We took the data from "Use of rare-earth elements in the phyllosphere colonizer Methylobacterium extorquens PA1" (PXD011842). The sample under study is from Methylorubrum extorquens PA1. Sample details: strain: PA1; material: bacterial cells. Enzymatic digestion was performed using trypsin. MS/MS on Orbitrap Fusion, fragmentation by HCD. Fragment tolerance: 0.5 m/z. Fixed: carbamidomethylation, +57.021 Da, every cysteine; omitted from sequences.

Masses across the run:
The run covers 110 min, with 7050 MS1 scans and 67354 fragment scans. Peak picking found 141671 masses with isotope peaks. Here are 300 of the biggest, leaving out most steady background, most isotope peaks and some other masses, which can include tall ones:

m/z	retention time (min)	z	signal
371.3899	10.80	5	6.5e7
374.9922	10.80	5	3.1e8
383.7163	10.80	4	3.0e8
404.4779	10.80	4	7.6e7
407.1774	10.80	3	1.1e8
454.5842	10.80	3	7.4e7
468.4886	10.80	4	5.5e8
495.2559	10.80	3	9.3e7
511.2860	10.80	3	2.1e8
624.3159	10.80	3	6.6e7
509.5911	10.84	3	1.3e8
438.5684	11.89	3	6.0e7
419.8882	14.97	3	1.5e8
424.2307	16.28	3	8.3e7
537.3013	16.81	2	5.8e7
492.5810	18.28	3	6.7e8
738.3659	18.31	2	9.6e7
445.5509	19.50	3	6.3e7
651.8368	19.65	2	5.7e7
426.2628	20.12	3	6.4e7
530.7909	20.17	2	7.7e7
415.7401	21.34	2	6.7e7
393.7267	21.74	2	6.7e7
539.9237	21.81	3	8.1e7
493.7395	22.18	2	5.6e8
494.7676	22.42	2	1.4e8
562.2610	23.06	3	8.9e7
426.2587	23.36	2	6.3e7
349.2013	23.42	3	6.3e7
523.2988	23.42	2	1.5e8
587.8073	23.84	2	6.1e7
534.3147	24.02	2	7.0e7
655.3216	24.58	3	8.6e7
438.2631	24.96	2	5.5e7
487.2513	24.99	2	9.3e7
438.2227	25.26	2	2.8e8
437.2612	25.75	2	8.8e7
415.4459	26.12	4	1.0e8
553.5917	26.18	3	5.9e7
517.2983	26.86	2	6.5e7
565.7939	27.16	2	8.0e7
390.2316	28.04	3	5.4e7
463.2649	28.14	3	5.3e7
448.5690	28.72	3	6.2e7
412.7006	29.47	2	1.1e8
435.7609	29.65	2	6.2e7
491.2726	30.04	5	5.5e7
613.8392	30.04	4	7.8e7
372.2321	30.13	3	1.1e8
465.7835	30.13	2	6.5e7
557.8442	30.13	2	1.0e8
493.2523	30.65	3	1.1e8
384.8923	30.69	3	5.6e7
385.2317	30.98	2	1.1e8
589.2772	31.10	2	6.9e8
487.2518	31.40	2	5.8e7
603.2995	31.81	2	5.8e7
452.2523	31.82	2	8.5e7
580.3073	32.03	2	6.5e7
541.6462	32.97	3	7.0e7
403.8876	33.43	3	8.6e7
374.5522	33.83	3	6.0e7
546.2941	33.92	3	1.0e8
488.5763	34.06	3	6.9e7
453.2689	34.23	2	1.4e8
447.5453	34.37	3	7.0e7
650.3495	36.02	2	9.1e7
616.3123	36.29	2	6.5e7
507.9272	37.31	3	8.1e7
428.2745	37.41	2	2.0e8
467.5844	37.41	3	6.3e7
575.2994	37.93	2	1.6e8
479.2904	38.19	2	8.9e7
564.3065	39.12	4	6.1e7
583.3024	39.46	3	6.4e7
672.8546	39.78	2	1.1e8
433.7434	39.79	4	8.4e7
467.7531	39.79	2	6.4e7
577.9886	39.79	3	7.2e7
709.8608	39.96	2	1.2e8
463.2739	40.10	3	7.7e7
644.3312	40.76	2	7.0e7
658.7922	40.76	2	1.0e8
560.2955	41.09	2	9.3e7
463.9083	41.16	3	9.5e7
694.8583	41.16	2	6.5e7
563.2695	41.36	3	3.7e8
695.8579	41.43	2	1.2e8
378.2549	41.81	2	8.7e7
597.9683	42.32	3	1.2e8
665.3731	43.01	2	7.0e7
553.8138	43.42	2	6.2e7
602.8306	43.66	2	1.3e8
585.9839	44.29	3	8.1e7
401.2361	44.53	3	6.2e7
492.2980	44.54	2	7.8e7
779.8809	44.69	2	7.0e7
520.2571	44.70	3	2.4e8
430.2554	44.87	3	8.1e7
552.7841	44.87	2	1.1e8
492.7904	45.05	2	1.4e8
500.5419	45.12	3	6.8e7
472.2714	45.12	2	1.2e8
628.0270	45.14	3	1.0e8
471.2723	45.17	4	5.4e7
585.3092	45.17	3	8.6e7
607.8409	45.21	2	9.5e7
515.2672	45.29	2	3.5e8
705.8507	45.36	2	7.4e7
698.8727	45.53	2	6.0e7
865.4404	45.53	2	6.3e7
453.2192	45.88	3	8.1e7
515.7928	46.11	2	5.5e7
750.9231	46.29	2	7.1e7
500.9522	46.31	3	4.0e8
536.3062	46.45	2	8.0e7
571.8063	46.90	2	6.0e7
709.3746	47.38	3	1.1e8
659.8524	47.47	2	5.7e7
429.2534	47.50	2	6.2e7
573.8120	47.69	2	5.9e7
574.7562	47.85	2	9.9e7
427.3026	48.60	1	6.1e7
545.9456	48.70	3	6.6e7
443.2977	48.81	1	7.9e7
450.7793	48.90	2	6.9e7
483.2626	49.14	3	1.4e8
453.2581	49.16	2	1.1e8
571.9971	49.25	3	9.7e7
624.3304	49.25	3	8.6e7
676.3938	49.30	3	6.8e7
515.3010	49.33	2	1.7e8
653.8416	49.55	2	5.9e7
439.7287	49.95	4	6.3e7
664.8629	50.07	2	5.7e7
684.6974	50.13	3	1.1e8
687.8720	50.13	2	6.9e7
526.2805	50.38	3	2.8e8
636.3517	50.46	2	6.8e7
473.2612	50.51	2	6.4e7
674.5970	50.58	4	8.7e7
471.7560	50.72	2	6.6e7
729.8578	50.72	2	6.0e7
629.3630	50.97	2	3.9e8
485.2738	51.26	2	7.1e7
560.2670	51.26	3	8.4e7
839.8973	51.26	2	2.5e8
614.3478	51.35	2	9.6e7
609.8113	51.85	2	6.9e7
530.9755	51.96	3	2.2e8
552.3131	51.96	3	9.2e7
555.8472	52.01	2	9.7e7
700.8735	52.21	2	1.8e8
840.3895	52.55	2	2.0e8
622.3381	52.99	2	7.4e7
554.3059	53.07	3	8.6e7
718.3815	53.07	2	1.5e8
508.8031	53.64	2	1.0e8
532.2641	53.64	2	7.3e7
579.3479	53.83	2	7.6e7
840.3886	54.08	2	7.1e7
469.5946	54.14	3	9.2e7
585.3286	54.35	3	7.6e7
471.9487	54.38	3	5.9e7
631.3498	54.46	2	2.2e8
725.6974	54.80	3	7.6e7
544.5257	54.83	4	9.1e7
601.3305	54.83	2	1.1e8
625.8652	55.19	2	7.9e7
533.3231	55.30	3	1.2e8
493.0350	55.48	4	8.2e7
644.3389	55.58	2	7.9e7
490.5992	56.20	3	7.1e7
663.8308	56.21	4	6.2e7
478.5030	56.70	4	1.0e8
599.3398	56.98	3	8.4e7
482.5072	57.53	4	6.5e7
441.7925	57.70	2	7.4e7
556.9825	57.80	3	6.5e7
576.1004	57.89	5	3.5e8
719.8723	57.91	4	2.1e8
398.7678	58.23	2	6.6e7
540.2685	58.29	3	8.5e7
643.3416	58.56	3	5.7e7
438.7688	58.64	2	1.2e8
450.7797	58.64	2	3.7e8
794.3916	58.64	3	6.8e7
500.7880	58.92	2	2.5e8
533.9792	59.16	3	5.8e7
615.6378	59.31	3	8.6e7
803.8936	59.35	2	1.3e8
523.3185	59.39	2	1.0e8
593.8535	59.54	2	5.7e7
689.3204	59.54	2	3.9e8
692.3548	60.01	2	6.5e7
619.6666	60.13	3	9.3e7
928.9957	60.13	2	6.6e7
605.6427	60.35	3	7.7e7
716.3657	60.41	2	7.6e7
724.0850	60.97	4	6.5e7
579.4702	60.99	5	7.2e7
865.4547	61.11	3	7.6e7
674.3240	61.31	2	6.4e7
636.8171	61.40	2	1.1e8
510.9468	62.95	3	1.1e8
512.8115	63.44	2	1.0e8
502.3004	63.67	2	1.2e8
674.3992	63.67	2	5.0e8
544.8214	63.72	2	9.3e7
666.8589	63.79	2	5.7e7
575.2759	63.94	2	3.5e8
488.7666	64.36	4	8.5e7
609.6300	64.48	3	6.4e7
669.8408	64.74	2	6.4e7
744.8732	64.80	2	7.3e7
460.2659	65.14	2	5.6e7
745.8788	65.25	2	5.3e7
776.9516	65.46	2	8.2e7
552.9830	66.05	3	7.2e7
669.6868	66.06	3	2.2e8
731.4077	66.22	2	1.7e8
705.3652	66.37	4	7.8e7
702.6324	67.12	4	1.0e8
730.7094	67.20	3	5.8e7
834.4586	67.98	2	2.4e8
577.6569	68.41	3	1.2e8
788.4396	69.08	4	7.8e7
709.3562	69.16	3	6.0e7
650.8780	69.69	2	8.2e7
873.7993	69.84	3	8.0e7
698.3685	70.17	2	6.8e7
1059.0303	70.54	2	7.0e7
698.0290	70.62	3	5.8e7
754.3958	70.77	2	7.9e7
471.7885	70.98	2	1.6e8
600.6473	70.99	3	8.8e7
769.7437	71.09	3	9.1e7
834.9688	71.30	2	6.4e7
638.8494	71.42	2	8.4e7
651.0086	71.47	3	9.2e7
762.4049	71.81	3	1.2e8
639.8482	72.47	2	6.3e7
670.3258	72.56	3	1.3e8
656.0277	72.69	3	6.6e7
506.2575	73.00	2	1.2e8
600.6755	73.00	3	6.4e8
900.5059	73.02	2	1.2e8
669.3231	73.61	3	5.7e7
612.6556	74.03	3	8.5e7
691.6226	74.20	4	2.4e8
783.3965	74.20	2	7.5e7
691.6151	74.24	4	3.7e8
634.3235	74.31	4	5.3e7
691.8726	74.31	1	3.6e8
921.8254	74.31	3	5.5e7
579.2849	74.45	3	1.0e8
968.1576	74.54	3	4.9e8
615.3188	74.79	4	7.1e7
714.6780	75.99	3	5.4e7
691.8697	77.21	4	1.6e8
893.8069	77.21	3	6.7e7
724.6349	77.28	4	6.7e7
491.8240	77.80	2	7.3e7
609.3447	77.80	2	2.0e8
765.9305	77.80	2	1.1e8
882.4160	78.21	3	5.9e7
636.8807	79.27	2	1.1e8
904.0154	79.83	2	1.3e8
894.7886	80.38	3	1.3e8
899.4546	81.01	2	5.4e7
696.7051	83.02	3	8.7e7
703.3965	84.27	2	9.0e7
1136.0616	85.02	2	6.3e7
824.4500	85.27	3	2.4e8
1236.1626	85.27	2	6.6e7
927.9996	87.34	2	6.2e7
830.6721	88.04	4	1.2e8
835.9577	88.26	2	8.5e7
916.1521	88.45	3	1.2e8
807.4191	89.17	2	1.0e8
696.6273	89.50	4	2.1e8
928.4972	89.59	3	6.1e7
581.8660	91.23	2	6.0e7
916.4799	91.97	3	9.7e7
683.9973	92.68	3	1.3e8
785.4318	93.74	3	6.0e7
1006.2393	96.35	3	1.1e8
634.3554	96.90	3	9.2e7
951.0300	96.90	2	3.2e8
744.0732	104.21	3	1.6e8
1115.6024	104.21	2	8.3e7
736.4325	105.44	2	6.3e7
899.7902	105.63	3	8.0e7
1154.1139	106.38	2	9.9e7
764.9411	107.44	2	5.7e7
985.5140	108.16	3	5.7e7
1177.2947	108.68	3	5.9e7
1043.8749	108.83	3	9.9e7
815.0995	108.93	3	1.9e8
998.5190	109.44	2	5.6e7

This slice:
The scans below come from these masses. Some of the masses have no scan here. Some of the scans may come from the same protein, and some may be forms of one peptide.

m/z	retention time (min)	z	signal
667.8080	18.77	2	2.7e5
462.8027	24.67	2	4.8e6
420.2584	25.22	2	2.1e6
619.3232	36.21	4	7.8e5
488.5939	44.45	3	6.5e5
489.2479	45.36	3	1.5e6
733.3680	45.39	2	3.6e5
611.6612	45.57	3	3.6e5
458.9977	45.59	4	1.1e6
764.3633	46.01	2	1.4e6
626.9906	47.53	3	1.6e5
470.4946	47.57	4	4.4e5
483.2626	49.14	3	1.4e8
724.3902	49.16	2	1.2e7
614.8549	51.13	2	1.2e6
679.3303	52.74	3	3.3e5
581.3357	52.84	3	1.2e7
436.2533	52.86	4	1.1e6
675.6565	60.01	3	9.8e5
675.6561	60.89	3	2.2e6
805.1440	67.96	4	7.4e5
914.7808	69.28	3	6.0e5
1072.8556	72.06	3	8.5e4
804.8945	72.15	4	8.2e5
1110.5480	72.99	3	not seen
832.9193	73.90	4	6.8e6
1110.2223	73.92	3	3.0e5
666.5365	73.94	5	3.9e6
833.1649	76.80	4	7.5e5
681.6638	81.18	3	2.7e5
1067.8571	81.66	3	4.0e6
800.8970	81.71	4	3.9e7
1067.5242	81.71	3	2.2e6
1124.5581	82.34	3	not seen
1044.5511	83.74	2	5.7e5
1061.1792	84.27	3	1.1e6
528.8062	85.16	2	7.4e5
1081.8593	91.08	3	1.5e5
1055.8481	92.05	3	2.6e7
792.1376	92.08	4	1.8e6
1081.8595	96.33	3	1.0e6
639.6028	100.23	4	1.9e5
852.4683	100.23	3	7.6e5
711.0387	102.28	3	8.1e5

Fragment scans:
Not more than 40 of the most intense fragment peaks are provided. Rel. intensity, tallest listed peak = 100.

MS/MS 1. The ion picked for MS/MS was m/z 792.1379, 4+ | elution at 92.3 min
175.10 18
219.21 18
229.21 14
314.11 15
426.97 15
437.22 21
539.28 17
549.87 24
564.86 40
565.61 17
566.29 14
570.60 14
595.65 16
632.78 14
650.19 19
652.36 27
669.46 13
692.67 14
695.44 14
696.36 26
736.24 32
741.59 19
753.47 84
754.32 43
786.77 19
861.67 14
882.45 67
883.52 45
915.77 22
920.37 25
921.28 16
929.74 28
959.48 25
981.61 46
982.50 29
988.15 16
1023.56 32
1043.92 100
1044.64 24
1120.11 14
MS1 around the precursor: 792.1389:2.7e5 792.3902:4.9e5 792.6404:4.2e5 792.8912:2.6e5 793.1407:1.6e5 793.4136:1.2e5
Explained peaks: 175.10 is y1, 219.21 is y3++, 437.22 is y3, 539.28 is b6-NH3, 652.36 is b7-NH3, 669.46 is b7, 696.36 is y5, 753.47 is y6, 754.32 is y6 M+1, 882.45 is y7, 883.52 is y7 M+1, 920.37 is y16++ or b18-H2O++, 929.74 is b18++, 981.61 is y8, 982.50 is y8 M+1, 1043.92 is b20++
Shortlist:
  VGNEGVITVEEAKTAETELDVVEGMQFDR - 0.90
Protein: Chaperonin GroEL (groEL, A0A1S1NYT7, Methylorubrum extorquens)

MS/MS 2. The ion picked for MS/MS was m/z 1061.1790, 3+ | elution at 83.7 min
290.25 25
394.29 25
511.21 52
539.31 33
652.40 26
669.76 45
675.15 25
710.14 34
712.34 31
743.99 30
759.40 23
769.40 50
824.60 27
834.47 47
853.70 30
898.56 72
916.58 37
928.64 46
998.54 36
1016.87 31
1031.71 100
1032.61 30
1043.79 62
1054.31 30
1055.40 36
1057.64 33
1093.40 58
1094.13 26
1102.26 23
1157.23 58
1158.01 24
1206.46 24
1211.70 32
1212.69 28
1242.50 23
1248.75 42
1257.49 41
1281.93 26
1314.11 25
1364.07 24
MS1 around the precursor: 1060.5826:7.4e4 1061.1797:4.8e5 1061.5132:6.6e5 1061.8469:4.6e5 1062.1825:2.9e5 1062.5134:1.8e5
Against scan 1, this peptide measures about 15.99 Da heavier. The peaks in common include scan 1's b20++. Moved by the same mass: scan 1's y5 to 712.34, y6 to 769.40, y7 to 898.56.
Explained peaks: 290.25 is y2, 652.40 is b7-NH3, 712.34 is y5, 769.40 is y6, 898.56 is y7, 928.64 is y16++, 998.54 is b10, 1043.79 is b20++, 1055.40 is p-H2O+++, 1093.40 is b21++, 1157.23 is y20++, 1211.70 is y10, 1212.69 is y10 M+1, 1257.49 is y22++, 1314.11 is y23++
Shortlist:
  VGNEGVITVEEAKTAETELDVVEGM(ox)QFDR - 0.90
Protein: Chaperonin GroEL (groEL, A0A1S1NYT7, Methylorubrum extorquens)

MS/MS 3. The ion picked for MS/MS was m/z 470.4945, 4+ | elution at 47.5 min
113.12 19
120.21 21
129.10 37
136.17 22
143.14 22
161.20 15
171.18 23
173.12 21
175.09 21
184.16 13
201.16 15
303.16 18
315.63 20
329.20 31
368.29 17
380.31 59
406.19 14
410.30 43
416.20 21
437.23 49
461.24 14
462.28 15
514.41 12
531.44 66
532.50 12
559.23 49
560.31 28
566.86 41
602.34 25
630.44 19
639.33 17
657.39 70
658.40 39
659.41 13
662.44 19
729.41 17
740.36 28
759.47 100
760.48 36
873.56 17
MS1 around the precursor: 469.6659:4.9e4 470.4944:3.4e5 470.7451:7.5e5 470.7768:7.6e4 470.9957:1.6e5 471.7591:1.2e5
Explained peaks: 136.17 is imm Y, 175.09 is y1, 303.16 is y2, 380.31 is y6++, 416.20 is y3, 437.23 is y7++, 514.41 is y4-NH3, 531.44 is y4 or y9++, 559.23 is b5-H2O or y15-H2O+++, 566.86 is y10++, 602.34 is y11++, 662.44 is y5, 729.41 is b7-H2O, 759.47 is y6, 760.48 is y6 M+1, 873.56 is y7
Shortlist:
  EGVKYVAAGMNPMDLKR - 0.99
Protein: a variant or close relative of Chaperonin GroEL (groEL, A0A1S1NYT7, Methylorubrum extorquens)

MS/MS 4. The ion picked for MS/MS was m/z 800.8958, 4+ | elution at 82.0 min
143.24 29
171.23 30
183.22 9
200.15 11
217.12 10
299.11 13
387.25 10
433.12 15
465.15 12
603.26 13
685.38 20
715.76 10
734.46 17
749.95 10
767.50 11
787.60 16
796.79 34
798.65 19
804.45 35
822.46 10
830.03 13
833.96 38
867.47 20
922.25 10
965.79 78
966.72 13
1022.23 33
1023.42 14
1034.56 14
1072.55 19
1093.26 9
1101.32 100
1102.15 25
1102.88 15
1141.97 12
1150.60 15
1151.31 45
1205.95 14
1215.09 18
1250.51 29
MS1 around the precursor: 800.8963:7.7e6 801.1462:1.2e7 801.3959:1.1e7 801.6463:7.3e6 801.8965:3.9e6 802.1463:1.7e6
Explained peaks: 143.24 is a2, 171.23 is b2, 603.26 is b6, 685.38 is y6, 715.76 is b15++ or y20+++, 734.46 is y21+++ or y13-H2O++, 767.50 is y22+++, 796.79 is p-H2O++++, 798.65 is y7, 833.96 is y24+++, 922.25 is y17++, 965.79 is y18++, 1022.23 is y19++, 1034.56 is b21-H2O++ or y30+++, 1101.32 is y21++, 1150.60 is y22++, 1215.09 is y23++, 1250.51 is y24++
Shortlist:
  VASSEEVAQVGTISANGDKEIGEMIAHAMQK - 0.90
Protein: Chaperonin GroEL (groEL, A0A1S1NYT7, Methylorubrum extorquens)

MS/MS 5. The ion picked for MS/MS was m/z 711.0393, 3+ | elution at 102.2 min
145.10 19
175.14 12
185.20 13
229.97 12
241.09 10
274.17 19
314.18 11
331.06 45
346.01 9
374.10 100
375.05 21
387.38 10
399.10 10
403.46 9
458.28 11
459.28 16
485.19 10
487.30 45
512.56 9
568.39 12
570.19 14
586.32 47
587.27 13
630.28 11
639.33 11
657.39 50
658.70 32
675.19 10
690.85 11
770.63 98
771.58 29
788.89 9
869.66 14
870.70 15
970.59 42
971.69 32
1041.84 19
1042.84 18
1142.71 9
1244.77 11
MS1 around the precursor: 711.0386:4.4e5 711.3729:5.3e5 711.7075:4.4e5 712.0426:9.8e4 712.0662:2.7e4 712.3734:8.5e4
Explained peaks: 145.10 is b1, 175.14 is y1, 241.09 is b2-H2O, 274.17 is y2, 374.10 is b3, 375.05 is b3 M+1, 387.38 is y3, 458.28 is y4, 487.30 is b4, 512.56 is y10-H2O++, 568.39 is y5-H2O, 586.32 is y5, 587.27 is y5 M+1, 639.33 is y6-H2O, 657.39 is y6, 770.63 is y7, 771.58 is y7 M+1, 869.66 is y8, 870.70 is y18-H2O++, 970.59 is y9, 971.69 is y9 M+1, 1142.71 is y11
Shortlist:
  (carb)-TNDIAGDGTTTATVLAQAIVR - 0.45
  (carb)-TNDLAGDGTTTATVLAQAIVR - 0.45
I/L variants: identical fragment masses.
Protein: Chaperonin GroEL (groEL, A0A1S1NYT7, Methylorubrum extorquens)

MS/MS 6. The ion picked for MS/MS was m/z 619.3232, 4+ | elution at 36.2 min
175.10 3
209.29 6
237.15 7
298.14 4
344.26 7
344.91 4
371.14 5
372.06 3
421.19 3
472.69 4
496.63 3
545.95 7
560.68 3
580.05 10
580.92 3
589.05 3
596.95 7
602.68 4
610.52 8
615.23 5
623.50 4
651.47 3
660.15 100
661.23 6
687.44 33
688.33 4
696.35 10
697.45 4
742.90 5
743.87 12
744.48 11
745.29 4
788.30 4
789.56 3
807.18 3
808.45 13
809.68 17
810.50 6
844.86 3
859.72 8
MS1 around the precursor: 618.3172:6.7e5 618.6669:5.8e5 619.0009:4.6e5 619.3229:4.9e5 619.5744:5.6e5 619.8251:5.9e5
Explained peaks: none made
Shortlist: not identified

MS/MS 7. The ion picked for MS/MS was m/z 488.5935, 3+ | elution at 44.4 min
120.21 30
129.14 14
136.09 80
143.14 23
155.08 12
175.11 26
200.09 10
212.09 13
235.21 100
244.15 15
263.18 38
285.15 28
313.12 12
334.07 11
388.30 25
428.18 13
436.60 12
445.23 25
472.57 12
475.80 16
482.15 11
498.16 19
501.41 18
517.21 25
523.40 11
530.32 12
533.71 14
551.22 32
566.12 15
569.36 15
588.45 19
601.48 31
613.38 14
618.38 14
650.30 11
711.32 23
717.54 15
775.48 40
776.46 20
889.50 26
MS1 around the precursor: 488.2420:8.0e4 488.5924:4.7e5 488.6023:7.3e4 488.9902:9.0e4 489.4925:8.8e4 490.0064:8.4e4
Explained peaks: 136.09 is imm Y, 175.11 is y1, 235.21 is a2, 263.18 is b2, 285.15 is y2-H2O, 334.07 is b3, 388.30 is y6++, 445.23 is y7++, 530.32 is y9++, 566.12 is y10++, 601.48 is y11++, 775.48 is y6, 776.46 is y6 M+1, 889.50 is y7
Shortlist:
  YVAAGINPM(ox)DLKR - 0.99
Protein: Chaperonin GroEL (groEL, A0A1S1NYT7, Methylorubrum extorquens)

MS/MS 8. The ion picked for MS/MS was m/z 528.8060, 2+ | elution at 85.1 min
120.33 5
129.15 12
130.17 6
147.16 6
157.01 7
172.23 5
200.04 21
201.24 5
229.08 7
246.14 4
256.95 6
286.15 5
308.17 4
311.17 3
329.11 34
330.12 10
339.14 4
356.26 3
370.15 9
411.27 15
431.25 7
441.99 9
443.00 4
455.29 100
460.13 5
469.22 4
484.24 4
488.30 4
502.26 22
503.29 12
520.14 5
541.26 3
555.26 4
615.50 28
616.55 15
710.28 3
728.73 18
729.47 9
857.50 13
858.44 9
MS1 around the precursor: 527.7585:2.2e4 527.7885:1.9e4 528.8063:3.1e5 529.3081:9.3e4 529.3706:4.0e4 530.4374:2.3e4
Explained peaks: 129.15 is y1-H2O, 147.16 is y1, 172.23 is a2, 200.04 is b2, 229.08 is y2-NH3, 246.14 is y2, 308.17 is y6++, 311.17 is b3-H2O, 329.11 is b3, 431.25 is y4, 441.99 is b4, 484.24 is y5-H2O, 502.26 is y5, 555.26 is b5, 615.50 is y6, 616.55 is y6 M+1, 728.73 is y7, 857.50 is y8
Shortlist:
  (carb)-GVELLANAVK - 0.85
Protein: a variant or close relative of Chaperonin GroEL (groEL, A0A1S1NYT7, Methylorubrum extorquens)

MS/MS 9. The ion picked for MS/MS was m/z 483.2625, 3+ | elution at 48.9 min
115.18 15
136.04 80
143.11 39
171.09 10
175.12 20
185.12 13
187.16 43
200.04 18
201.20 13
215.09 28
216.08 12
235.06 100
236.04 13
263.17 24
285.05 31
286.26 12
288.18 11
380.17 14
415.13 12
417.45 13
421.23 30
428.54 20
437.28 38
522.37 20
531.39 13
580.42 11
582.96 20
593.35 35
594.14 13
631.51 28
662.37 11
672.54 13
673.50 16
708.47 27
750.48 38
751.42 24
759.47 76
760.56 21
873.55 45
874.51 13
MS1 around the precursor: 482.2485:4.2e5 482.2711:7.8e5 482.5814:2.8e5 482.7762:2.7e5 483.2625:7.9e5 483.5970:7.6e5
Relative to scan 7, the neutral mass is about 15.99 Da lighter. The peaks in common include that scan's b2 and y1. Moved by the same mass, divided by the ion's charge: that scan's y6 to 759.47, y6++ to 380.17, y7 to 873.55, y7++ to 437.28, y9++ to 522.37.
Explained peaks: 136.04 is imm Y, 175.12 is y1, 235.06 is a2, 263.17 is b2, 288.18 is b6++, 380.17 is y6++, 437.28 is y7++, 522.37 is y9++, 531.39 is y4, 593.35 is y11++, 662.37 is y5, 759.47 is y6, 760.56 is y6 M+1, 873.55 is y7, 874.51 is y7 M+1
Shortlist:
  YVAAGINPMDLKR - 0.99
Protein: Chaperonin GroEL (groEL, A0A1S1NYT7, Methylorubrum extorquens)

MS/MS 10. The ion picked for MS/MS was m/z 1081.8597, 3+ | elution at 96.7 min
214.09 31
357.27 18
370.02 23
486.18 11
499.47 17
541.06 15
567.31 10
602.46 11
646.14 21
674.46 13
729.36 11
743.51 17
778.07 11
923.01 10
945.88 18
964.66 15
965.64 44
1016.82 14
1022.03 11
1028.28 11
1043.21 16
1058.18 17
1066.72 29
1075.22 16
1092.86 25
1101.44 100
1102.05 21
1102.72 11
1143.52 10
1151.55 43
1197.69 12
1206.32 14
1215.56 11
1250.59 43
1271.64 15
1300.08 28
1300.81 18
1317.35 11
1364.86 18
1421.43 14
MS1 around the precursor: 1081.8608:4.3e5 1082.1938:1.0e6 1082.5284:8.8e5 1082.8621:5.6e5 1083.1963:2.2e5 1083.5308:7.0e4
Explained peaks: 214.09 is b2, 370.02 is b4-H2O, 646.14 is b6, 743.51 is y13++, 923.01 is b27+++, 965.64 is y18++, 1022.03 is y19++, 1043.21 is b10, 1058.18 is y9, 1101.44 is y21++, 1250.59 is y24++, 1300.08 is y25++
Shortlist:
  (carb)-VASSEEVAQVGTISANGDKEIGEMIAHAMQK - 0.35
Protein: Chaperonin GroEL (groEL, A0A1S1NYT7, Methylorubrum extorquens), if the peptide is right

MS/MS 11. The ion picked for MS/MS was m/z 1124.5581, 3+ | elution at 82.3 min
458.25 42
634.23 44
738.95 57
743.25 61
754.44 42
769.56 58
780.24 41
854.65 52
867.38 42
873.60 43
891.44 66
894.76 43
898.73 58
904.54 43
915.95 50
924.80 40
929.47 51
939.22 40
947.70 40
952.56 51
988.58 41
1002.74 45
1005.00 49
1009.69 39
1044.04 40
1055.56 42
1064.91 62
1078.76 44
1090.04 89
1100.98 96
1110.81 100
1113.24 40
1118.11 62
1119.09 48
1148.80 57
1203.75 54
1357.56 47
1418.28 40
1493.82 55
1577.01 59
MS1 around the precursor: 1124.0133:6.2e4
Explained peaks: 873.60 is b8, 929.47 is y8, 1100.98 is y21++, 1357.56 is y12
Shortlist:
  (carb)-KVASSEEVAQVGTISANGDKEIGEMIAHAMQK - 0.30
Protein: Chaperonin GroEL (groEL, A0A1S1NYT7, Methylorubrum extorquens), if the peptide is right

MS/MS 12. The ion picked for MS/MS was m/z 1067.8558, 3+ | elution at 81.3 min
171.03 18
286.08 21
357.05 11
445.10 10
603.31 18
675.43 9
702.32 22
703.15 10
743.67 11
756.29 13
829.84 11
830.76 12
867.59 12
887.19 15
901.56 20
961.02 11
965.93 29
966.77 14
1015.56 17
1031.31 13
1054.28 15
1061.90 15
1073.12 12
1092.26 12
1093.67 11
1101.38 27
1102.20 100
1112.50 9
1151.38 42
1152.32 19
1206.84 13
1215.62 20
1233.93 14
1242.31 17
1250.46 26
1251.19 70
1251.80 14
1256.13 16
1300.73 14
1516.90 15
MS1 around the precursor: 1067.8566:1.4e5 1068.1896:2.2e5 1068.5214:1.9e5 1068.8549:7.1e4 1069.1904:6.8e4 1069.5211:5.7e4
Explained peaks: 171.03 is b2, 603.31 is b6, 702.32 is b7, 703.15 is b7 M+1, 743.67 is y13++, 829.84 is y15++, 887.19 is y16++, 901.56 is b9, 965.93 is y18++, 1061.90 is p-H2O+++, 1101.38 is y21++, 1151.38 is y22++
Shortlist:
  VASSEEVAQVGTISAN(deam)GDKEIGEMIAHAMQK - 0.30
  VASSEEVAQVGTISANGDKEIGEMIAHAMQ(deam)K - 0.05
The peaks do not settle the modification site.
Protein: Chaperonin GroEL (groEL, A0A1S1NYT7, Methylorubrum extorquens), if the peptide is right

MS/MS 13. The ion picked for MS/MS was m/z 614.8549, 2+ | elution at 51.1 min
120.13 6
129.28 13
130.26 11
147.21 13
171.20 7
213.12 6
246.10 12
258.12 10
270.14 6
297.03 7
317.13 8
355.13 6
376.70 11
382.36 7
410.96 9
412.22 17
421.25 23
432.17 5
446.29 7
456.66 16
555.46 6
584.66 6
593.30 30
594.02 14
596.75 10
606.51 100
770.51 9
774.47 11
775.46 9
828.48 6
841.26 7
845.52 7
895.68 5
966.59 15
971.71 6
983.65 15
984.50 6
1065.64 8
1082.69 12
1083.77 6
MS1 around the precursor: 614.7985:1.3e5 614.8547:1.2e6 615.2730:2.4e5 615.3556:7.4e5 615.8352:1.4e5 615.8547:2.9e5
Explained peaks: none made
Shortlist: not identified

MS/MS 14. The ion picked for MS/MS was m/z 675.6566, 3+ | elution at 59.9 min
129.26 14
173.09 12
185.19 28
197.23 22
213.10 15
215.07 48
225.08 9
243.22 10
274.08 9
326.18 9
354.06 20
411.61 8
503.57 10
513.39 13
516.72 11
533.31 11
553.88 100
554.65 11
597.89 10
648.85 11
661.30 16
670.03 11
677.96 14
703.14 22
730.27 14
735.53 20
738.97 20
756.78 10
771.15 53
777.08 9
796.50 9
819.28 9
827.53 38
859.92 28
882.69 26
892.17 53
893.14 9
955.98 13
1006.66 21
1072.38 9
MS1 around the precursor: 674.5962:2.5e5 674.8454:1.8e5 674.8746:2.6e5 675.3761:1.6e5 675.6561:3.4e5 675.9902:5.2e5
Explained peaks: 215.07 is a2, 225.08 is b2-H2O, 243.22 is b2, 274.08 is y2, 533.31 is y4, 661.30 is y6, 670.03 is p-H2O+++, 677.96 is y11++, 735.53 is y12++, 771.15 is y13++, 827.53 is b7 or y14++, 892.17 is y15++
Shortlist:
  EIELADRFENM(ox)GAQMVR - 0.98
Protein: Chaperonin GroEL (groEL, A0A1S1NYT7, Methylorubrum extorquens)

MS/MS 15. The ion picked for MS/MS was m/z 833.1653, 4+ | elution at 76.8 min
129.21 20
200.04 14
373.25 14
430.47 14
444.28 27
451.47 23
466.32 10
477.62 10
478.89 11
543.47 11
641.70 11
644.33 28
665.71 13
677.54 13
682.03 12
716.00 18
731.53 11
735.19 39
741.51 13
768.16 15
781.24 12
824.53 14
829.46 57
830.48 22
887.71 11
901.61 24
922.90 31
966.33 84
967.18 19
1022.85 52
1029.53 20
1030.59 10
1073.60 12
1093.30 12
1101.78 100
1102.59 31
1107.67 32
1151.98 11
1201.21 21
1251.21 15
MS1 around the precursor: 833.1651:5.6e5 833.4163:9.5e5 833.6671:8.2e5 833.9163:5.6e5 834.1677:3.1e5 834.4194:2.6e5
Explained peaks: 129.21 is y1-H2O, 451.47 is b9++, 644.33 is b13++ or y18+++, 716.00 is y20+++, 731.53 is b7, 735.19 is y21+++ or b15-H2O++, 901.61 is b9, 922.90 is b19++ or y17++, 966.33 is y18++, 1022.85 is y19++, 1029.53 is b10, 1030.59 is b10 M+1, 1101.78 is y21++, 1201.21 is b24++
Shortlist:
  KVASSEEVAQVGTISAN(deam)GDKEIGEMIAHAMQK - 0.80
Protein: Chaperonin GroEL (groEL, A0A1S1NYT7, Methylorubrum extorquens), if the peptide is right

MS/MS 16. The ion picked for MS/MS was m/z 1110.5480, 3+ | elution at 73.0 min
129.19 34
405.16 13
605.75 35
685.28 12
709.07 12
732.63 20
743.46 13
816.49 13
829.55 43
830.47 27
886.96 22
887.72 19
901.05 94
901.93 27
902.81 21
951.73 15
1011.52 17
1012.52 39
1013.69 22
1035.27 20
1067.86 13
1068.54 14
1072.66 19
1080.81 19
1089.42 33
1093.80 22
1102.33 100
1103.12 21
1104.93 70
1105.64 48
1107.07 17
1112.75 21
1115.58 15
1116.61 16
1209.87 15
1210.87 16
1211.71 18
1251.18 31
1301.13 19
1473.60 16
Explained peaks: 129.19 is y1-H2O, 685.28 is y6, 743.46 is y13++, 829.55 is y15++, 886.96 is y16++, 1011.52 is b10-H2O or y29+++, 1012.52 is b10-NH3, 1013.69 is b10-NH3 M+1, 1035.27 is y30+++, 1067.86 is y31+++, 1104.93 is p-H2O+++, 1115.58 is y10, 1211.71 is y11-NH3
Shortlist:
  KVASSEEVAQVGTISAN(deam)GDKEIGEMIAHAMQK - 0.60
Protein: Chaperonin GroEL (groEL, A0A1S1NYT7, Methylorubrum extorquens), if the peptide is right

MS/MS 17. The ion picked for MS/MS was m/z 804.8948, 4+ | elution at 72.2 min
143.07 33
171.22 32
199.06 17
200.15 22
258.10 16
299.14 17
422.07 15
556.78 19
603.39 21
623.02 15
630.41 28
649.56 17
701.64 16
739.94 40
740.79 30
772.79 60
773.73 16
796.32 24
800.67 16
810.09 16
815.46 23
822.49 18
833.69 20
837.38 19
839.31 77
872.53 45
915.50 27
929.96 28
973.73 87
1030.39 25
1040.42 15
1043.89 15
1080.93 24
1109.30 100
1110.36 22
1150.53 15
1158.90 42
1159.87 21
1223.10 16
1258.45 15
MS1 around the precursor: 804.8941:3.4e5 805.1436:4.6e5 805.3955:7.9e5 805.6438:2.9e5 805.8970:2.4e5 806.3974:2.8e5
Compared with scan 4, this peptide measures about 16.00 Da heavier. Recurring here: that scan's b2 and b6. Moved by the same mass, divided by the ion's charge: scan 4's y6 to 701.64, y17++ to 929.96, y18++ to 973.73, y19++ to 1030.39, y21++ to 1109.30.
Explained peaks: 143.07 is a2, 171.22 is b2, 258.10 is b3, 422.07 is y3, 603.39 is b6, 623.02 is y11++, 630.41 is y5, 649.56 is y18+++, 701.64 is y6, 739.94 is y21+++, 772.79 is b16++, 800.67 is p-H2O++++, 837.38 is y15++, 839.31 is y24+++, 872.53 is y25+++, 915.50 is y26+++, 929.96 is y17++, 973.73 is y18++, 1030.39 is y19++, 1043.89 is b21++, 1080.93 is y20++, 1109.30 is y21++, 1158.90 is y22++, 1223.10 is y23++, 1258.45 is y24++
Shortlist:
  VASSEEVAQVGTISANGDKEIGEMIAHAM(ox)QK - 0.95
Protein: Chaperonin GroEL (groEL, A0A1S1NYT7, Methylorubrum extorquens)

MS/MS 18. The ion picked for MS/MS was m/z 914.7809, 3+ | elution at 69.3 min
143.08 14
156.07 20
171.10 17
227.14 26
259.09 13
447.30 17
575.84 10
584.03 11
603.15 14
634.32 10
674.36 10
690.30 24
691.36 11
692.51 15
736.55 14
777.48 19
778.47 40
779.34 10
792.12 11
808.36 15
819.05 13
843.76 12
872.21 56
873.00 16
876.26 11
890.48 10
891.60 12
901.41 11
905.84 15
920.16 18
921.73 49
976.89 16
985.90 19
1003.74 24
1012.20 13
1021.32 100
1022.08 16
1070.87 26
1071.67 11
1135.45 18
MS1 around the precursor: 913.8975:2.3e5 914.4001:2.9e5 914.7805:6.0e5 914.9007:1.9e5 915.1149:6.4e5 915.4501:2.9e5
Compared with scan 4, the neutral mass is about 458.23 Da lighter. The peaks in common include scan 4's b2 and b6. Moved by the same mass, divided by the ion's charge: that scan's y6 to 227.14 (y2 here), y18++ to 736.55 (y14++ here), y21++ to 872.21 (y17++ here), y22++ to 921.73 (y18++ here), y23++ to 985.90 (y19++ here).
Explained peaks: 143.08 is a2, 156.07 is y1, 171.10 is b2, 227.14 is y2, 603.15 is b6, 674.36 is a7, 736.55 is y14++, 792.12 is b17-H2O++, 843.76 is y16++, 872.21 is y17++, 901.41 is b9, 921.73 is y18++, 985.90 is y19++, 1012.20 is y20-H2O++, 1021.32 is y20++, 1070.87 is y21++, 1135.45 is y22++
Shortlist:
  VASSEEVAQVGTISANGDKEIGEMIAH - 0.99
Protein: Chaperonin GroEL (groEL, A0A1S1NYT7, Methylorubrum extorquens)

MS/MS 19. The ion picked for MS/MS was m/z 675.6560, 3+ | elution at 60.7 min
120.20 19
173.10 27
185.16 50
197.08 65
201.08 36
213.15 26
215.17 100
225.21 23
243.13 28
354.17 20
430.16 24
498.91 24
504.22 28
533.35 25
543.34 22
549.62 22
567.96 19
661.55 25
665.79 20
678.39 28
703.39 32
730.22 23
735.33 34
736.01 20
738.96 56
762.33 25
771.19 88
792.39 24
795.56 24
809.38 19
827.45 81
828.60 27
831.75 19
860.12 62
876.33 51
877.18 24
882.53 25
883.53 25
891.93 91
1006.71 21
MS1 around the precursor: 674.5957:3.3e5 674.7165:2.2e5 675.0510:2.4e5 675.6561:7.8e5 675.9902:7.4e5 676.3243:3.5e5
Same precursor as scan 14. Recurring here: scan 14's b2, y4, y6, y12++, y13++ and y15++.
Explained peaks: 120.20 is imm F, 215.17 is a2, 225.21 is b2-H2O, 243.13 is b2, 354.17 is b3-H2O, 533.35 is y4, 543.34 is b9-H2O++, 661.55 is y6, 735.33 is y12++, 771.19 is y13++, 809.38 is b7-H2O, 827.45 is b7 or y14++, 876.33 is b15++, 891.93 is y15++
Shortlist:
  EIELADRFENM(ox)GAQMVR - 0.70
  EIELADRFENMGAQM(ox)VR - 0.20
The peaks do not settle the modification site.
Protein: Chaperonin GroEL (groEL, A0A1S1NYT7, Methylorubrum extorquens)

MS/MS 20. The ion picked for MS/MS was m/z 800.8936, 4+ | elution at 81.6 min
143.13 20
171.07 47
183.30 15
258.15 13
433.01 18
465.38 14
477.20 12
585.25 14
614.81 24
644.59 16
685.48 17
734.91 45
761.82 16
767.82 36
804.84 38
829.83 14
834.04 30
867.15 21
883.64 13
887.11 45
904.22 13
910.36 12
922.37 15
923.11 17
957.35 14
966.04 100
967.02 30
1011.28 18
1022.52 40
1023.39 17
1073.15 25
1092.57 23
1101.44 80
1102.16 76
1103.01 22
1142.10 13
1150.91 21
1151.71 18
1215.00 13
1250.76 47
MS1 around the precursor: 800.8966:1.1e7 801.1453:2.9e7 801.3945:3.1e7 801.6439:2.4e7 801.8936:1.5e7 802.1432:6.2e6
The same precursor as scan 4 and at about the same time. The peaks in common include scan 4's b2, y6, y21++, y22++, y22+++, y23++ and y24+++.
Explained peaks: 143.13 is a2, 171.07 is b2, 258.15 is b3, 465.38 is y8++, 477.20 is y4, 585.25 is b6-H2O, 685.48 is y6, 767.82 is y22+++, 829.83 is y15++, 834.04 is y24+++, 867.15 is y25+++, 883.64 is b9-H2O, 922.37 is y17++ or b19++, 1011.28 is y29+++, 1101.44 is y21++, 1150.91 is y22++, 1215.00 is y23++
Shortlist:
  VASSEEVAQVGTISANGDKEIGEMIAHAMQK - 0.90
Protein: Chaperonin GroEL (groEL, A0A1S1NYT7, Methylorubrum extorquens)

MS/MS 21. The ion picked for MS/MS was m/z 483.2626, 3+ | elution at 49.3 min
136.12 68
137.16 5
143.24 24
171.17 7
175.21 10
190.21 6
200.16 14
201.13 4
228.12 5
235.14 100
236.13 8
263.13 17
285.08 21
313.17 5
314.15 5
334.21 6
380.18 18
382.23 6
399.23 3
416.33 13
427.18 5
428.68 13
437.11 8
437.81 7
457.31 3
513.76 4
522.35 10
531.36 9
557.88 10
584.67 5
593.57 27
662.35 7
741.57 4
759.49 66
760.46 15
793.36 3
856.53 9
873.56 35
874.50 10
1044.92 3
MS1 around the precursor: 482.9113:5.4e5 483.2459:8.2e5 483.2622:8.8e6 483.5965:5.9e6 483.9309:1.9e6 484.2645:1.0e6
Same precursor as scan 9 and at about the same time. Recurring here: scan 9's y1, y4, y5, y6, y6++, y7, y9++ and y11++.
Explained peaks: 136.12 is imm Y, 175.21 is y1, 235.14 is a2, 263.13 is b2, 334.21 is b3, 380.18 is y6++, 399.23 is y3-NH3, 416.33 is y3, 522.35 is y9++, 531.36 is y4, 557.88 is y10++, 593.57 is y11++, 662.35 is y5, 759.49 is y6, 760.46 is y6 M+1, 856.53 is y7-NH3, 873.56 is y7, 874.50 is y7 M+1
Shortlist:
  YVAAGINPMDLKR - 0.99
Protein: Chaperonin GroEL (groEL, A0A1S1NYT7, Methylorubrum extorquens)

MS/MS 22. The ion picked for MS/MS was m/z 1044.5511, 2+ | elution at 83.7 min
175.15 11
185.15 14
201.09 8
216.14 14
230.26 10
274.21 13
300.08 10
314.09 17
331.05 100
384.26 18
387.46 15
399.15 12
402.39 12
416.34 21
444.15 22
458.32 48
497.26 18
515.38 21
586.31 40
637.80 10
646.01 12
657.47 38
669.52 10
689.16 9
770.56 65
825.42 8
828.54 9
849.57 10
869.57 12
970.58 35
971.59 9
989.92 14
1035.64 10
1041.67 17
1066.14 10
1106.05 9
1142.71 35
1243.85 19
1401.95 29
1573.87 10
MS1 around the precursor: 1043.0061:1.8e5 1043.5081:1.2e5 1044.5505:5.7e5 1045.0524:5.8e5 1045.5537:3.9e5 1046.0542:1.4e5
Explained peaks: 175.15 is y1, 216.14 is b2, 274.21 is y2, 314.09 is b3-NH3, 331.05 is b3, 387.46 is y3, 416.34 is a4, 444.15 is b4, 458.32 is y4, 497.26 is b5-H2O, 515.38 is b5, 586.31 is y5, 657.47 is y6, 770.56 is y7, 869.57 is y8, 970.58 is y9, 971.59 is y9 M+1, 1035.64 is p-H2O++, 1041.67 is y10, 1142.71 is y11, 1243.85 is y12, 1401.95 is y14, 1573.87 is y16
Shortlist:
  TNDIAGDGTTTATVLAQAIVR - 0.50
  TNDLAGDGTTTATVLAQAIVR - 0.50
I/L variants: identical fragment masses.
Protein: Chaperonin GroEL (groEL, A0A1S1NYT7, Methylorubrum extorquens)

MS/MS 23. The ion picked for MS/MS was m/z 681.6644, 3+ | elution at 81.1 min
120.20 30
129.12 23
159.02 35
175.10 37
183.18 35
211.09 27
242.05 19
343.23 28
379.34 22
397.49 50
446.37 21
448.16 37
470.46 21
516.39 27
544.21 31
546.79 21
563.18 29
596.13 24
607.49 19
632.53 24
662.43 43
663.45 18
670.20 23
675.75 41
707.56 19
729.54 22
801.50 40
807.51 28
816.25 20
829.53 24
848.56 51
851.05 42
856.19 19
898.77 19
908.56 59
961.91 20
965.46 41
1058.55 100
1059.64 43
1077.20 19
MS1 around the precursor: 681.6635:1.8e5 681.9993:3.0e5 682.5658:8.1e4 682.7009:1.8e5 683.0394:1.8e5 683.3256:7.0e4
Explained peaks: 120.20 is imm F, 159.02 is imm W, 175.10 is y1, 211.09 is b2-NH3, 343.23 is b3, 448.16 is y3, 563.18 is y4, 662.43 is y5, 663.45 is y5 M+1, 675.75 is p-H2O+++, 729.54 is y11++, 801.50 is y13++, 848.56 is y6, 851.05 is y14++, 908.56 is y15++, 965.46 is y16++, 1058.55 is y8, 1059.64 is y8 M+1
Shortlist:
  LNDVGSDHFPIWVDLCR - 0.99
Protein: Endonuclease (BK022_04940, A0A1S1P3G3, Methylorubrum extorquens)

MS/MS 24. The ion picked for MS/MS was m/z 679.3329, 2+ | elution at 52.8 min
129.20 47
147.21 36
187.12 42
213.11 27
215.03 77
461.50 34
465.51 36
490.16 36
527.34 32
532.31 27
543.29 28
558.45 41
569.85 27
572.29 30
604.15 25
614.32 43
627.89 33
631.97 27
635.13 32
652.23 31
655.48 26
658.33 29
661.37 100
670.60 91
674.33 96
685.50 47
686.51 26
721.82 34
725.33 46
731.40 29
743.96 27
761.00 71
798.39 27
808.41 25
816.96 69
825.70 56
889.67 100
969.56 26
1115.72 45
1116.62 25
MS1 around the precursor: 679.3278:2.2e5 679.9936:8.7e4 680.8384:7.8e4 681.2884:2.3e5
Explained peaks: 129.20 is y1-H2O, 147.21 is y1, 465.51 is y8++, 532.31 is a5, 543.29 is b5-NH3, 558.45 is y10++, 614.32 is y5, 655.48 is b6-H2O, 670.60 is p-H2O++, 685.50 is y6, 686.51 is y6 M+1, 798.39 is y7, 1115.72 is y10, 1116.62 is y10 M+1
Shortlist:
  EIGEMIAHAMQK - 0.60
Protein: Chaperonin GroEL (groEL, A0A1S1NYT7, Methylorubrum extorquens), if the peptide is right

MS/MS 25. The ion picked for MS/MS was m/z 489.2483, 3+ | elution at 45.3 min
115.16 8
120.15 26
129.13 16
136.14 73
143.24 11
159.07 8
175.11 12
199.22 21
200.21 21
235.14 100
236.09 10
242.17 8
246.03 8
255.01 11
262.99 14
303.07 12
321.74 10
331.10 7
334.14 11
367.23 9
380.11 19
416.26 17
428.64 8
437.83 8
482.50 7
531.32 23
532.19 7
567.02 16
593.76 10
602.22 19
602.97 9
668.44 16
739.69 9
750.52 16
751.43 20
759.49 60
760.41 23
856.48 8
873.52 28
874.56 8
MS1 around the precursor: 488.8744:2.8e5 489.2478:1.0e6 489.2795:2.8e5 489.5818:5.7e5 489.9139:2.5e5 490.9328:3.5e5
Compared with scan 3, this peptide measures about 413.23 Da lighter. The peaks in common include that scan's y1, y2, y3, y6, y6++, y7, y10++ and y11++.
Explained peaks: 136.14 is imm Y, 175.11 is y1, 235.14 is a2, 262.99 is b2, 303.07 is y2, 334.14 is b3, 380.11 is y6++, 416.26 is y3, 531.32 is y4, 532.19 is y4 M+1, 567.02 is y10++, 602.22 is y11++, 759.49 is y6, 760.41 is y6 M+1, 873.52 is y7, 874.56 is y7 M+1
Shortlist:
  YVAAGMNPMDLKR - 0.99
Protein: a variant or close relative of Chaperonin GroEL (groEL, A0A1S1NYT7, Methylorubrum extorquens)

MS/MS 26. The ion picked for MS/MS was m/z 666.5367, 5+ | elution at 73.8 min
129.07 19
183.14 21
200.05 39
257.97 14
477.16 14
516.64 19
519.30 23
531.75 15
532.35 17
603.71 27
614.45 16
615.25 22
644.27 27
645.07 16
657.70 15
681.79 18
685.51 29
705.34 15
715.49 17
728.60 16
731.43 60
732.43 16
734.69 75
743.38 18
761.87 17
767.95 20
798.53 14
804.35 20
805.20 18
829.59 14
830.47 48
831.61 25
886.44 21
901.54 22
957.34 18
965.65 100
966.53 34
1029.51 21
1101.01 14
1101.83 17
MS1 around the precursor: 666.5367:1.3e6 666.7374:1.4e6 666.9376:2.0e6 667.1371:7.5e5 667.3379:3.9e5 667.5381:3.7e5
Relative to scan 4, the neutral mass is about 128.09 Da heavier. Recurring here: scan 4's y6, y7, y18++ and y21++. Moved by the same mass: that scan's b6 to 731.43 (b7 here).
Explained peaks: 614.45 is y5, 615.25 is y17+++ or y11++, 644.27 is y18+++ or b13++, 681.79 is y19+++, 685.51 is y6, 715.49 is y20+++, 731.43 is b7, 732.43 is b7 M+1, 734.69 is y21+++, 798.53 is y7, 829.59 is y15++, 830.47 is b8, 831.61 is b8 M+1, 886.44 is y16++, 901.54 is b9, 965.65 is y18++, 1029.51 is b10, 1101.01 is y21++
Shortlist:
  KVASSEEVAQVGTISANGDKEIGEMIAHAMQK - 0.99
Protein: Chaperonin GroEL (groEL, A0A1S1NYT7, Methylorubrum extorquens)

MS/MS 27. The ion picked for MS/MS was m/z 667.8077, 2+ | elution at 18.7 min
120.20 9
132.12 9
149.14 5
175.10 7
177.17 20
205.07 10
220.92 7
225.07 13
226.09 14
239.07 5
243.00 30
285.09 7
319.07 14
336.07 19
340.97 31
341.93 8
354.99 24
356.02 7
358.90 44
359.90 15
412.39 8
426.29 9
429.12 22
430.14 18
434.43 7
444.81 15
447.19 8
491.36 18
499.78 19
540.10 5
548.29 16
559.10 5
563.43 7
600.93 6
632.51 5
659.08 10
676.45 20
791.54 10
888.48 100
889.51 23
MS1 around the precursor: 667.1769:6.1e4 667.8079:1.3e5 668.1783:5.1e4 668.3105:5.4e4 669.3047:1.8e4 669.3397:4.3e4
Explained peaks: 120.20 is imm F, 175.10 is y1, 177.17 is a2, 205.07 is b2, 319.07 is b3, 429.12 is b4-H2O, 434.43 is y4, 444.81 is y9++, 447.19 is b4, 491.36 is y5, 659.08 is p-H2O++, 676.45 is y7, 791.54 is y8, 888.48 is y9, 889.51 is y9 M+1
Shortlist:
  GFNQPDGQGGTTR - 0.99
Protein: Membrane-bound metallopeptidase (TK0001_3585, A0A2N9AS39, Methylorubrum extorquens)

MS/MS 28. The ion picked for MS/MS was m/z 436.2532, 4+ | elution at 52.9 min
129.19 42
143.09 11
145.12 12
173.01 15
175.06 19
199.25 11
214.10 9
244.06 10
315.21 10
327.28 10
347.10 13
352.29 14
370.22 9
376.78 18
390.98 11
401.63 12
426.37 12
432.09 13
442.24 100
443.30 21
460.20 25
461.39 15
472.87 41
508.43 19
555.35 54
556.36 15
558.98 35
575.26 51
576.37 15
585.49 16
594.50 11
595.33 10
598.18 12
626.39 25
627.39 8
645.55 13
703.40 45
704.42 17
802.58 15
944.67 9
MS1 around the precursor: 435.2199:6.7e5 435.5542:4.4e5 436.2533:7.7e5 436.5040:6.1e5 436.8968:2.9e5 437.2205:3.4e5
Explained peaks: 129.19 is a1, 175.06 is y1, 214.10 is b2, 327.28 is b3, 347.10 is y3, 352.29 is y6++, 426.37 is b9-H2O++, 432.09 is p-H2O++++, 442.24 is b4, 460.20 is y4, 472.87 is y9++, 508.43 is y10++, 555.35 is b5, 556.36 is b5 M+1, 558.98 is y11++, 575.26 is y5, 576.37 is y5 M+1, 585.49 is y12-H2O++, 594.50 is y12++, 626.39 is b6, 627.39 is b6 M+1, 703.40 is y6, 704.42 is y6 M+1, 802.58 is y7, 944.67 is y9
Shortlist:
  RGIDLATAAAVKDITAR - 0.99
Protein: Chaperonin GroEL (groEL, A0A1S1NYT7, Methylorubrum extorquens)

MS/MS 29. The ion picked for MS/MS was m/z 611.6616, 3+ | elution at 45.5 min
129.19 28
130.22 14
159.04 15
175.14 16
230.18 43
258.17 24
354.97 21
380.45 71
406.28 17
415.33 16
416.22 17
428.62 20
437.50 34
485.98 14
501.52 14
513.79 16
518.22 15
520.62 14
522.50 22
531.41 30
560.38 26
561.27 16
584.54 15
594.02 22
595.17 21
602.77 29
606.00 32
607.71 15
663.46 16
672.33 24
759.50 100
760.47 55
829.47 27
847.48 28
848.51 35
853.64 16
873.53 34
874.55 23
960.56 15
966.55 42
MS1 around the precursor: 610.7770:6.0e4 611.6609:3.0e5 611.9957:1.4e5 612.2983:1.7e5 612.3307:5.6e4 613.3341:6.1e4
Compared with scan 21, the neutral mass is about 385.20 Da heavier. Shared peaks include scan 21's y1, y4, y6, y6++, y7 and y9++.
Explained peaks: 159.04 is a2, 175.14 is y1, 230.18 is a3, 258.17 is b3, 380.45 is y6++, 415.33 is b9-H2O++, 437.50 is y7++, 522.50 is y9++, 531.41 is y4, 584.54 is y11-H2O++, 606.00 is p-H2O+++, 759.50 is y6, 760.47 is y6 M+1, 829.47 is b9-H2O, 847.48 is b9, 873.53 is y7, 874.55 is y7 M+1, 960.56 is b10
Shortlist:
  EGAKYVAAGINPMDLKR - 0.99
Protein: Chaperonin GroEL (groEL, A0A1S1NYT7, Methylorubrum extorquens)

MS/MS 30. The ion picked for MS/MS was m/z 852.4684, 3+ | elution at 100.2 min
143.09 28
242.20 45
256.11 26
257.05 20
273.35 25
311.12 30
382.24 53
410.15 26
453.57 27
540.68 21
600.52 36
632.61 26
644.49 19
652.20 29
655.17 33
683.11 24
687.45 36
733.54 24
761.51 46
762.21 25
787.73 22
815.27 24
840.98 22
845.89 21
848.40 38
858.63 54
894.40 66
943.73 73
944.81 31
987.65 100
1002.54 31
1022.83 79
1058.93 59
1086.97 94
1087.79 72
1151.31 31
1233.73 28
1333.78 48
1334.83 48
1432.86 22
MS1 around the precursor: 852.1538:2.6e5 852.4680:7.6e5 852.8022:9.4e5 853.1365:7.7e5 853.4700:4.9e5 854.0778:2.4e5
Explained peaks: 143.09 is b2, 256.11 is b3, 382.24 is y3-H2O, 600.52 is y5, 858.63 is y16++, 894.40 is y17++, 943.73 is y18++, 1002.54 is y9, 1022.83 is y20++, 1086.97 is y22++, 1233.73 is y25-H2O++, 1333.78 is y12, 1334.83 is y12 M+1, 1432.86 is y13
Shortlist:
  AAIQGAASVAGLLVTTEAM(ox)IAEAPRK - 0.90
Protein: a variant or close relative of Chaperonin GroEL (groEL, A0A1S1NYT7, Methylorubrum extorquens)

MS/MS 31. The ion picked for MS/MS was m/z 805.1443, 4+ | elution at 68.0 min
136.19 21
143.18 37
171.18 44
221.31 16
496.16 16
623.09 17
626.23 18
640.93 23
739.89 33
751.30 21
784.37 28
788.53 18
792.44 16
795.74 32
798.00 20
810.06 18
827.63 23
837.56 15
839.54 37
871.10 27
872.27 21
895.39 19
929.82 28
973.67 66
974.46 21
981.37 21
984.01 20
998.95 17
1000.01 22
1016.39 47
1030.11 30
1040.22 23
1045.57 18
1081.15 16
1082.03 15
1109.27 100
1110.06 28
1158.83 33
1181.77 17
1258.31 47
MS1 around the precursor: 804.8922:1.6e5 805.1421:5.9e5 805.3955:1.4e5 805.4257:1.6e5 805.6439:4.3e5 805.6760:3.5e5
Explained peaks: 143.18 is a2, 171.18 is b2, 739.89 is y21+++, 751.30 is y13++, 837.56 is y15++, 929.82 is y17++, 973.67 is y18++, 1016.39 is y29+++, 1030.11 is y19++, 1040.22 is b11-NH3 or y30+++, 1109.27 is y21++, 1158.83 is y22++, 1258.31 is y24++
Shortlist:
  VASSEEVAQVGTISANGDKEIGEM(ox)IAHAMQK via the M+1 peak - 0.85
Protein: Chaperonin GroEL (groEL, A0A1S1NYT7, Methylorubrum extorquens)

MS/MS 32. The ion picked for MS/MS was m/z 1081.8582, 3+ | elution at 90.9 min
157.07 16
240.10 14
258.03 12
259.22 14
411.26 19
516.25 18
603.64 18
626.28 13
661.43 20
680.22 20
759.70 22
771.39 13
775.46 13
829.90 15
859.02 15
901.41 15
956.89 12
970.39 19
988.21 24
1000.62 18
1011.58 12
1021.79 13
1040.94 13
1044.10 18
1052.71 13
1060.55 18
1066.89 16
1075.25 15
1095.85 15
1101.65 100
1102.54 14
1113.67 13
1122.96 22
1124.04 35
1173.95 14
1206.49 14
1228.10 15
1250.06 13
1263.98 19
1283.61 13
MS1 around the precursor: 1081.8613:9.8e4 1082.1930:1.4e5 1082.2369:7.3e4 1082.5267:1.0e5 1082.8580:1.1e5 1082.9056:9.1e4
Explained peaks: none made
Shortlist: no reliable match

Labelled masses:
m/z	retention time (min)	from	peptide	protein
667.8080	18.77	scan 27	GFNQPDGQGGTTR	Membrane-bound metallopeptidase (A0A2N9AS39)
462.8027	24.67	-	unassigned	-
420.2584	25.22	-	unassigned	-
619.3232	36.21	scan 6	unassigned	-
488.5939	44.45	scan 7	YVAAGINPM(ox)DLKR	groEL
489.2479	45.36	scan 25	YVAAGMNPMDLKR	a variant or close relative of groEL
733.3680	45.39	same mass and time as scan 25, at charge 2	YVAAGMNPMDLKR	a variant or close relative of groEL
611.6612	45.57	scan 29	EGAKYVAAGINPMDLKR	groEL
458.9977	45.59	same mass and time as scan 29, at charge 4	EGAKYVAAGINPMDLKR	groEL
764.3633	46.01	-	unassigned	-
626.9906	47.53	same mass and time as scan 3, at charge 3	EGVKYVAAGMNPMDLKR	a variant or close relative of groEL
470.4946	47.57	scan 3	EGVKYVAAGMNPMDLKR	a variant or close relative of groEL
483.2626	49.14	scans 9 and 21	YVAAGINPMDLKR	groEL
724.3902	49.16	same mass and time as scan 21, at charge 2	YVAAGINPMDLKR	groEL
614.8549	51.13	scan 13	unassigned	-
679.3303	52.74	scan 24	EIGEMIAHAMQK (uncertain)	groEL, if the peptide is right
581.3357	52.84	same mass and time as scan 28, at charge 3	RGIDLATAAAVKDITAR	groEL
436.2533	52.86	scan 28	RGIDLATAAAVKDITAR	groEL
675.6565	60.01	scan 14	EIELADRFENM(ox)GAQMVR	groEL
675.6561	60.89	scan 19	EIELADRFENM(ox)GAQMVR (site uncertain)	groEL
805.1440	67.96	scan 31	VASSEEVAQVGTISANGDKEIGEM(ox)IAHAMQK via the M+1 peak	groEL
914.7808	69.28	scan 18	VASSEEVAQVGTISANGDKEIGEMIAH	groEL
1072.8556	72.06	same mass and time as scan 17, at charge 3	VASSEEVAQVGTISANGDKEIGEMIAHAM(ox)QK	groEL
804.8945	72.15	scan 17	VASSEEVAQVGTISANGDKEIGEMIAHAM(ox)QK	groEL
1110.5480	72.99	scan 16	KVASSEEVAQVGTISAN(deam)GDKEIGEMIAHAMQK (uncertain)	groEL, if the peptide is right
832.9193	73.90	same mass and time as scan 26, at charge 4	KVASSEEVAQVGTISANGDKEIGEMIAHAMQK	groEL
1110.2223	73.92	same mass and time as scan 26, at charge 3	KVASSEEVAQVGTISANGDKEIGEMIAHAMQK	groEL
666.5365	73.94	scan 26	KVASSEEVAQVGTISANGDKEIGEMIAHAMQK	groEL
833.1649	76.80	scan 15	KVASSEEVAQVGTISAN(deam)GDKEIGEMIAHAMQK (uncertain)	groEL, if the peptide is right
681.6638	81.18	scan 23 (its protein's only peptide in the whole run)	LNDVGSDHFPIWVDLCR	Endonuclease (A0A1S1P3G3) (rests on one peptide)
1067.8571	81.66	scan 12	VASSEEVAQVGTISAN(deam)GDKEIGEMIAHAMQK (only a guess)	groEL, if the peptide is right
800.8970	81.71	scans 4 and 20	VASSEEVAQVGTISANGDKEIGEMIAHAMQK	groEL
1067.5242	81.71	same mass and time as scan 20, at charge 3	VASSEEVAQVGTISANGDKEIGEMIAHAMQK	groEL
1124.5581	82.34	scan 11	(carb)-KVASSEEVAQVGTISANGDKEIGEMIAHAMQK (only a guess)	groEL, if the peptide is right
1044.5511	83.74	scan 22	TNDIAGDGTTTATVLAQAIVR (I or L uncertain)	groEL
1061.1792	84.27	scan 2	VGNEGVITVEEAKTAETELDVVEGM(ox)QFDR	groEL
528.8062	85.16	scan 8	(carb)-GVELLANAVK	a variant or close relative of groEL
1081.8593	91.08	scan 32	unassigned	-
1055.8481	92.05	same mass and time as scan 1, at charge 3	VGNEGVITVEEAKTAETELDVVEGMQFDR	groEL
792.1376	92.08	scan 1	VGNEGVITVEEAKTAETELDVVEGMQFDR	groEL
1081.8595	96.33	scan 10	(carb)-VASSEEVAQVGTISANGDKEIGEMIAHAMQK (only a guess)	groEL, if the peptide is right
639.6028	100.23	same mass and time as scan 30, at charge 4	AAIQGAASVAGLLVTTEAM(ox)IAEAPRK	a variant or close relative of groEL
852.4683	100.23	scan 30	AAIQGAASVAGLLVTTEAM(ox)IAEAPRK	a variant or close relative of groEL
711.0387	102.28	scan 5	(carb)-TNDIAGDGTTTATVLAQAIVR (I or L uncertain)	groEL

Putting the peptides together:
- Scans 1, 2, 3, 4, 5, 7, 8, 9, 14, 17, 18, 19, 20, 21, 22, 25, 26, 28, 29, 30 and 31: 13 peptides of Chaperonin GroEL (groEL, A0A1S1NYT7, Methylorubrum extorquens) or of its close relatives. Scans 10, 11, 12, 15, 16 and 24 may belong here too.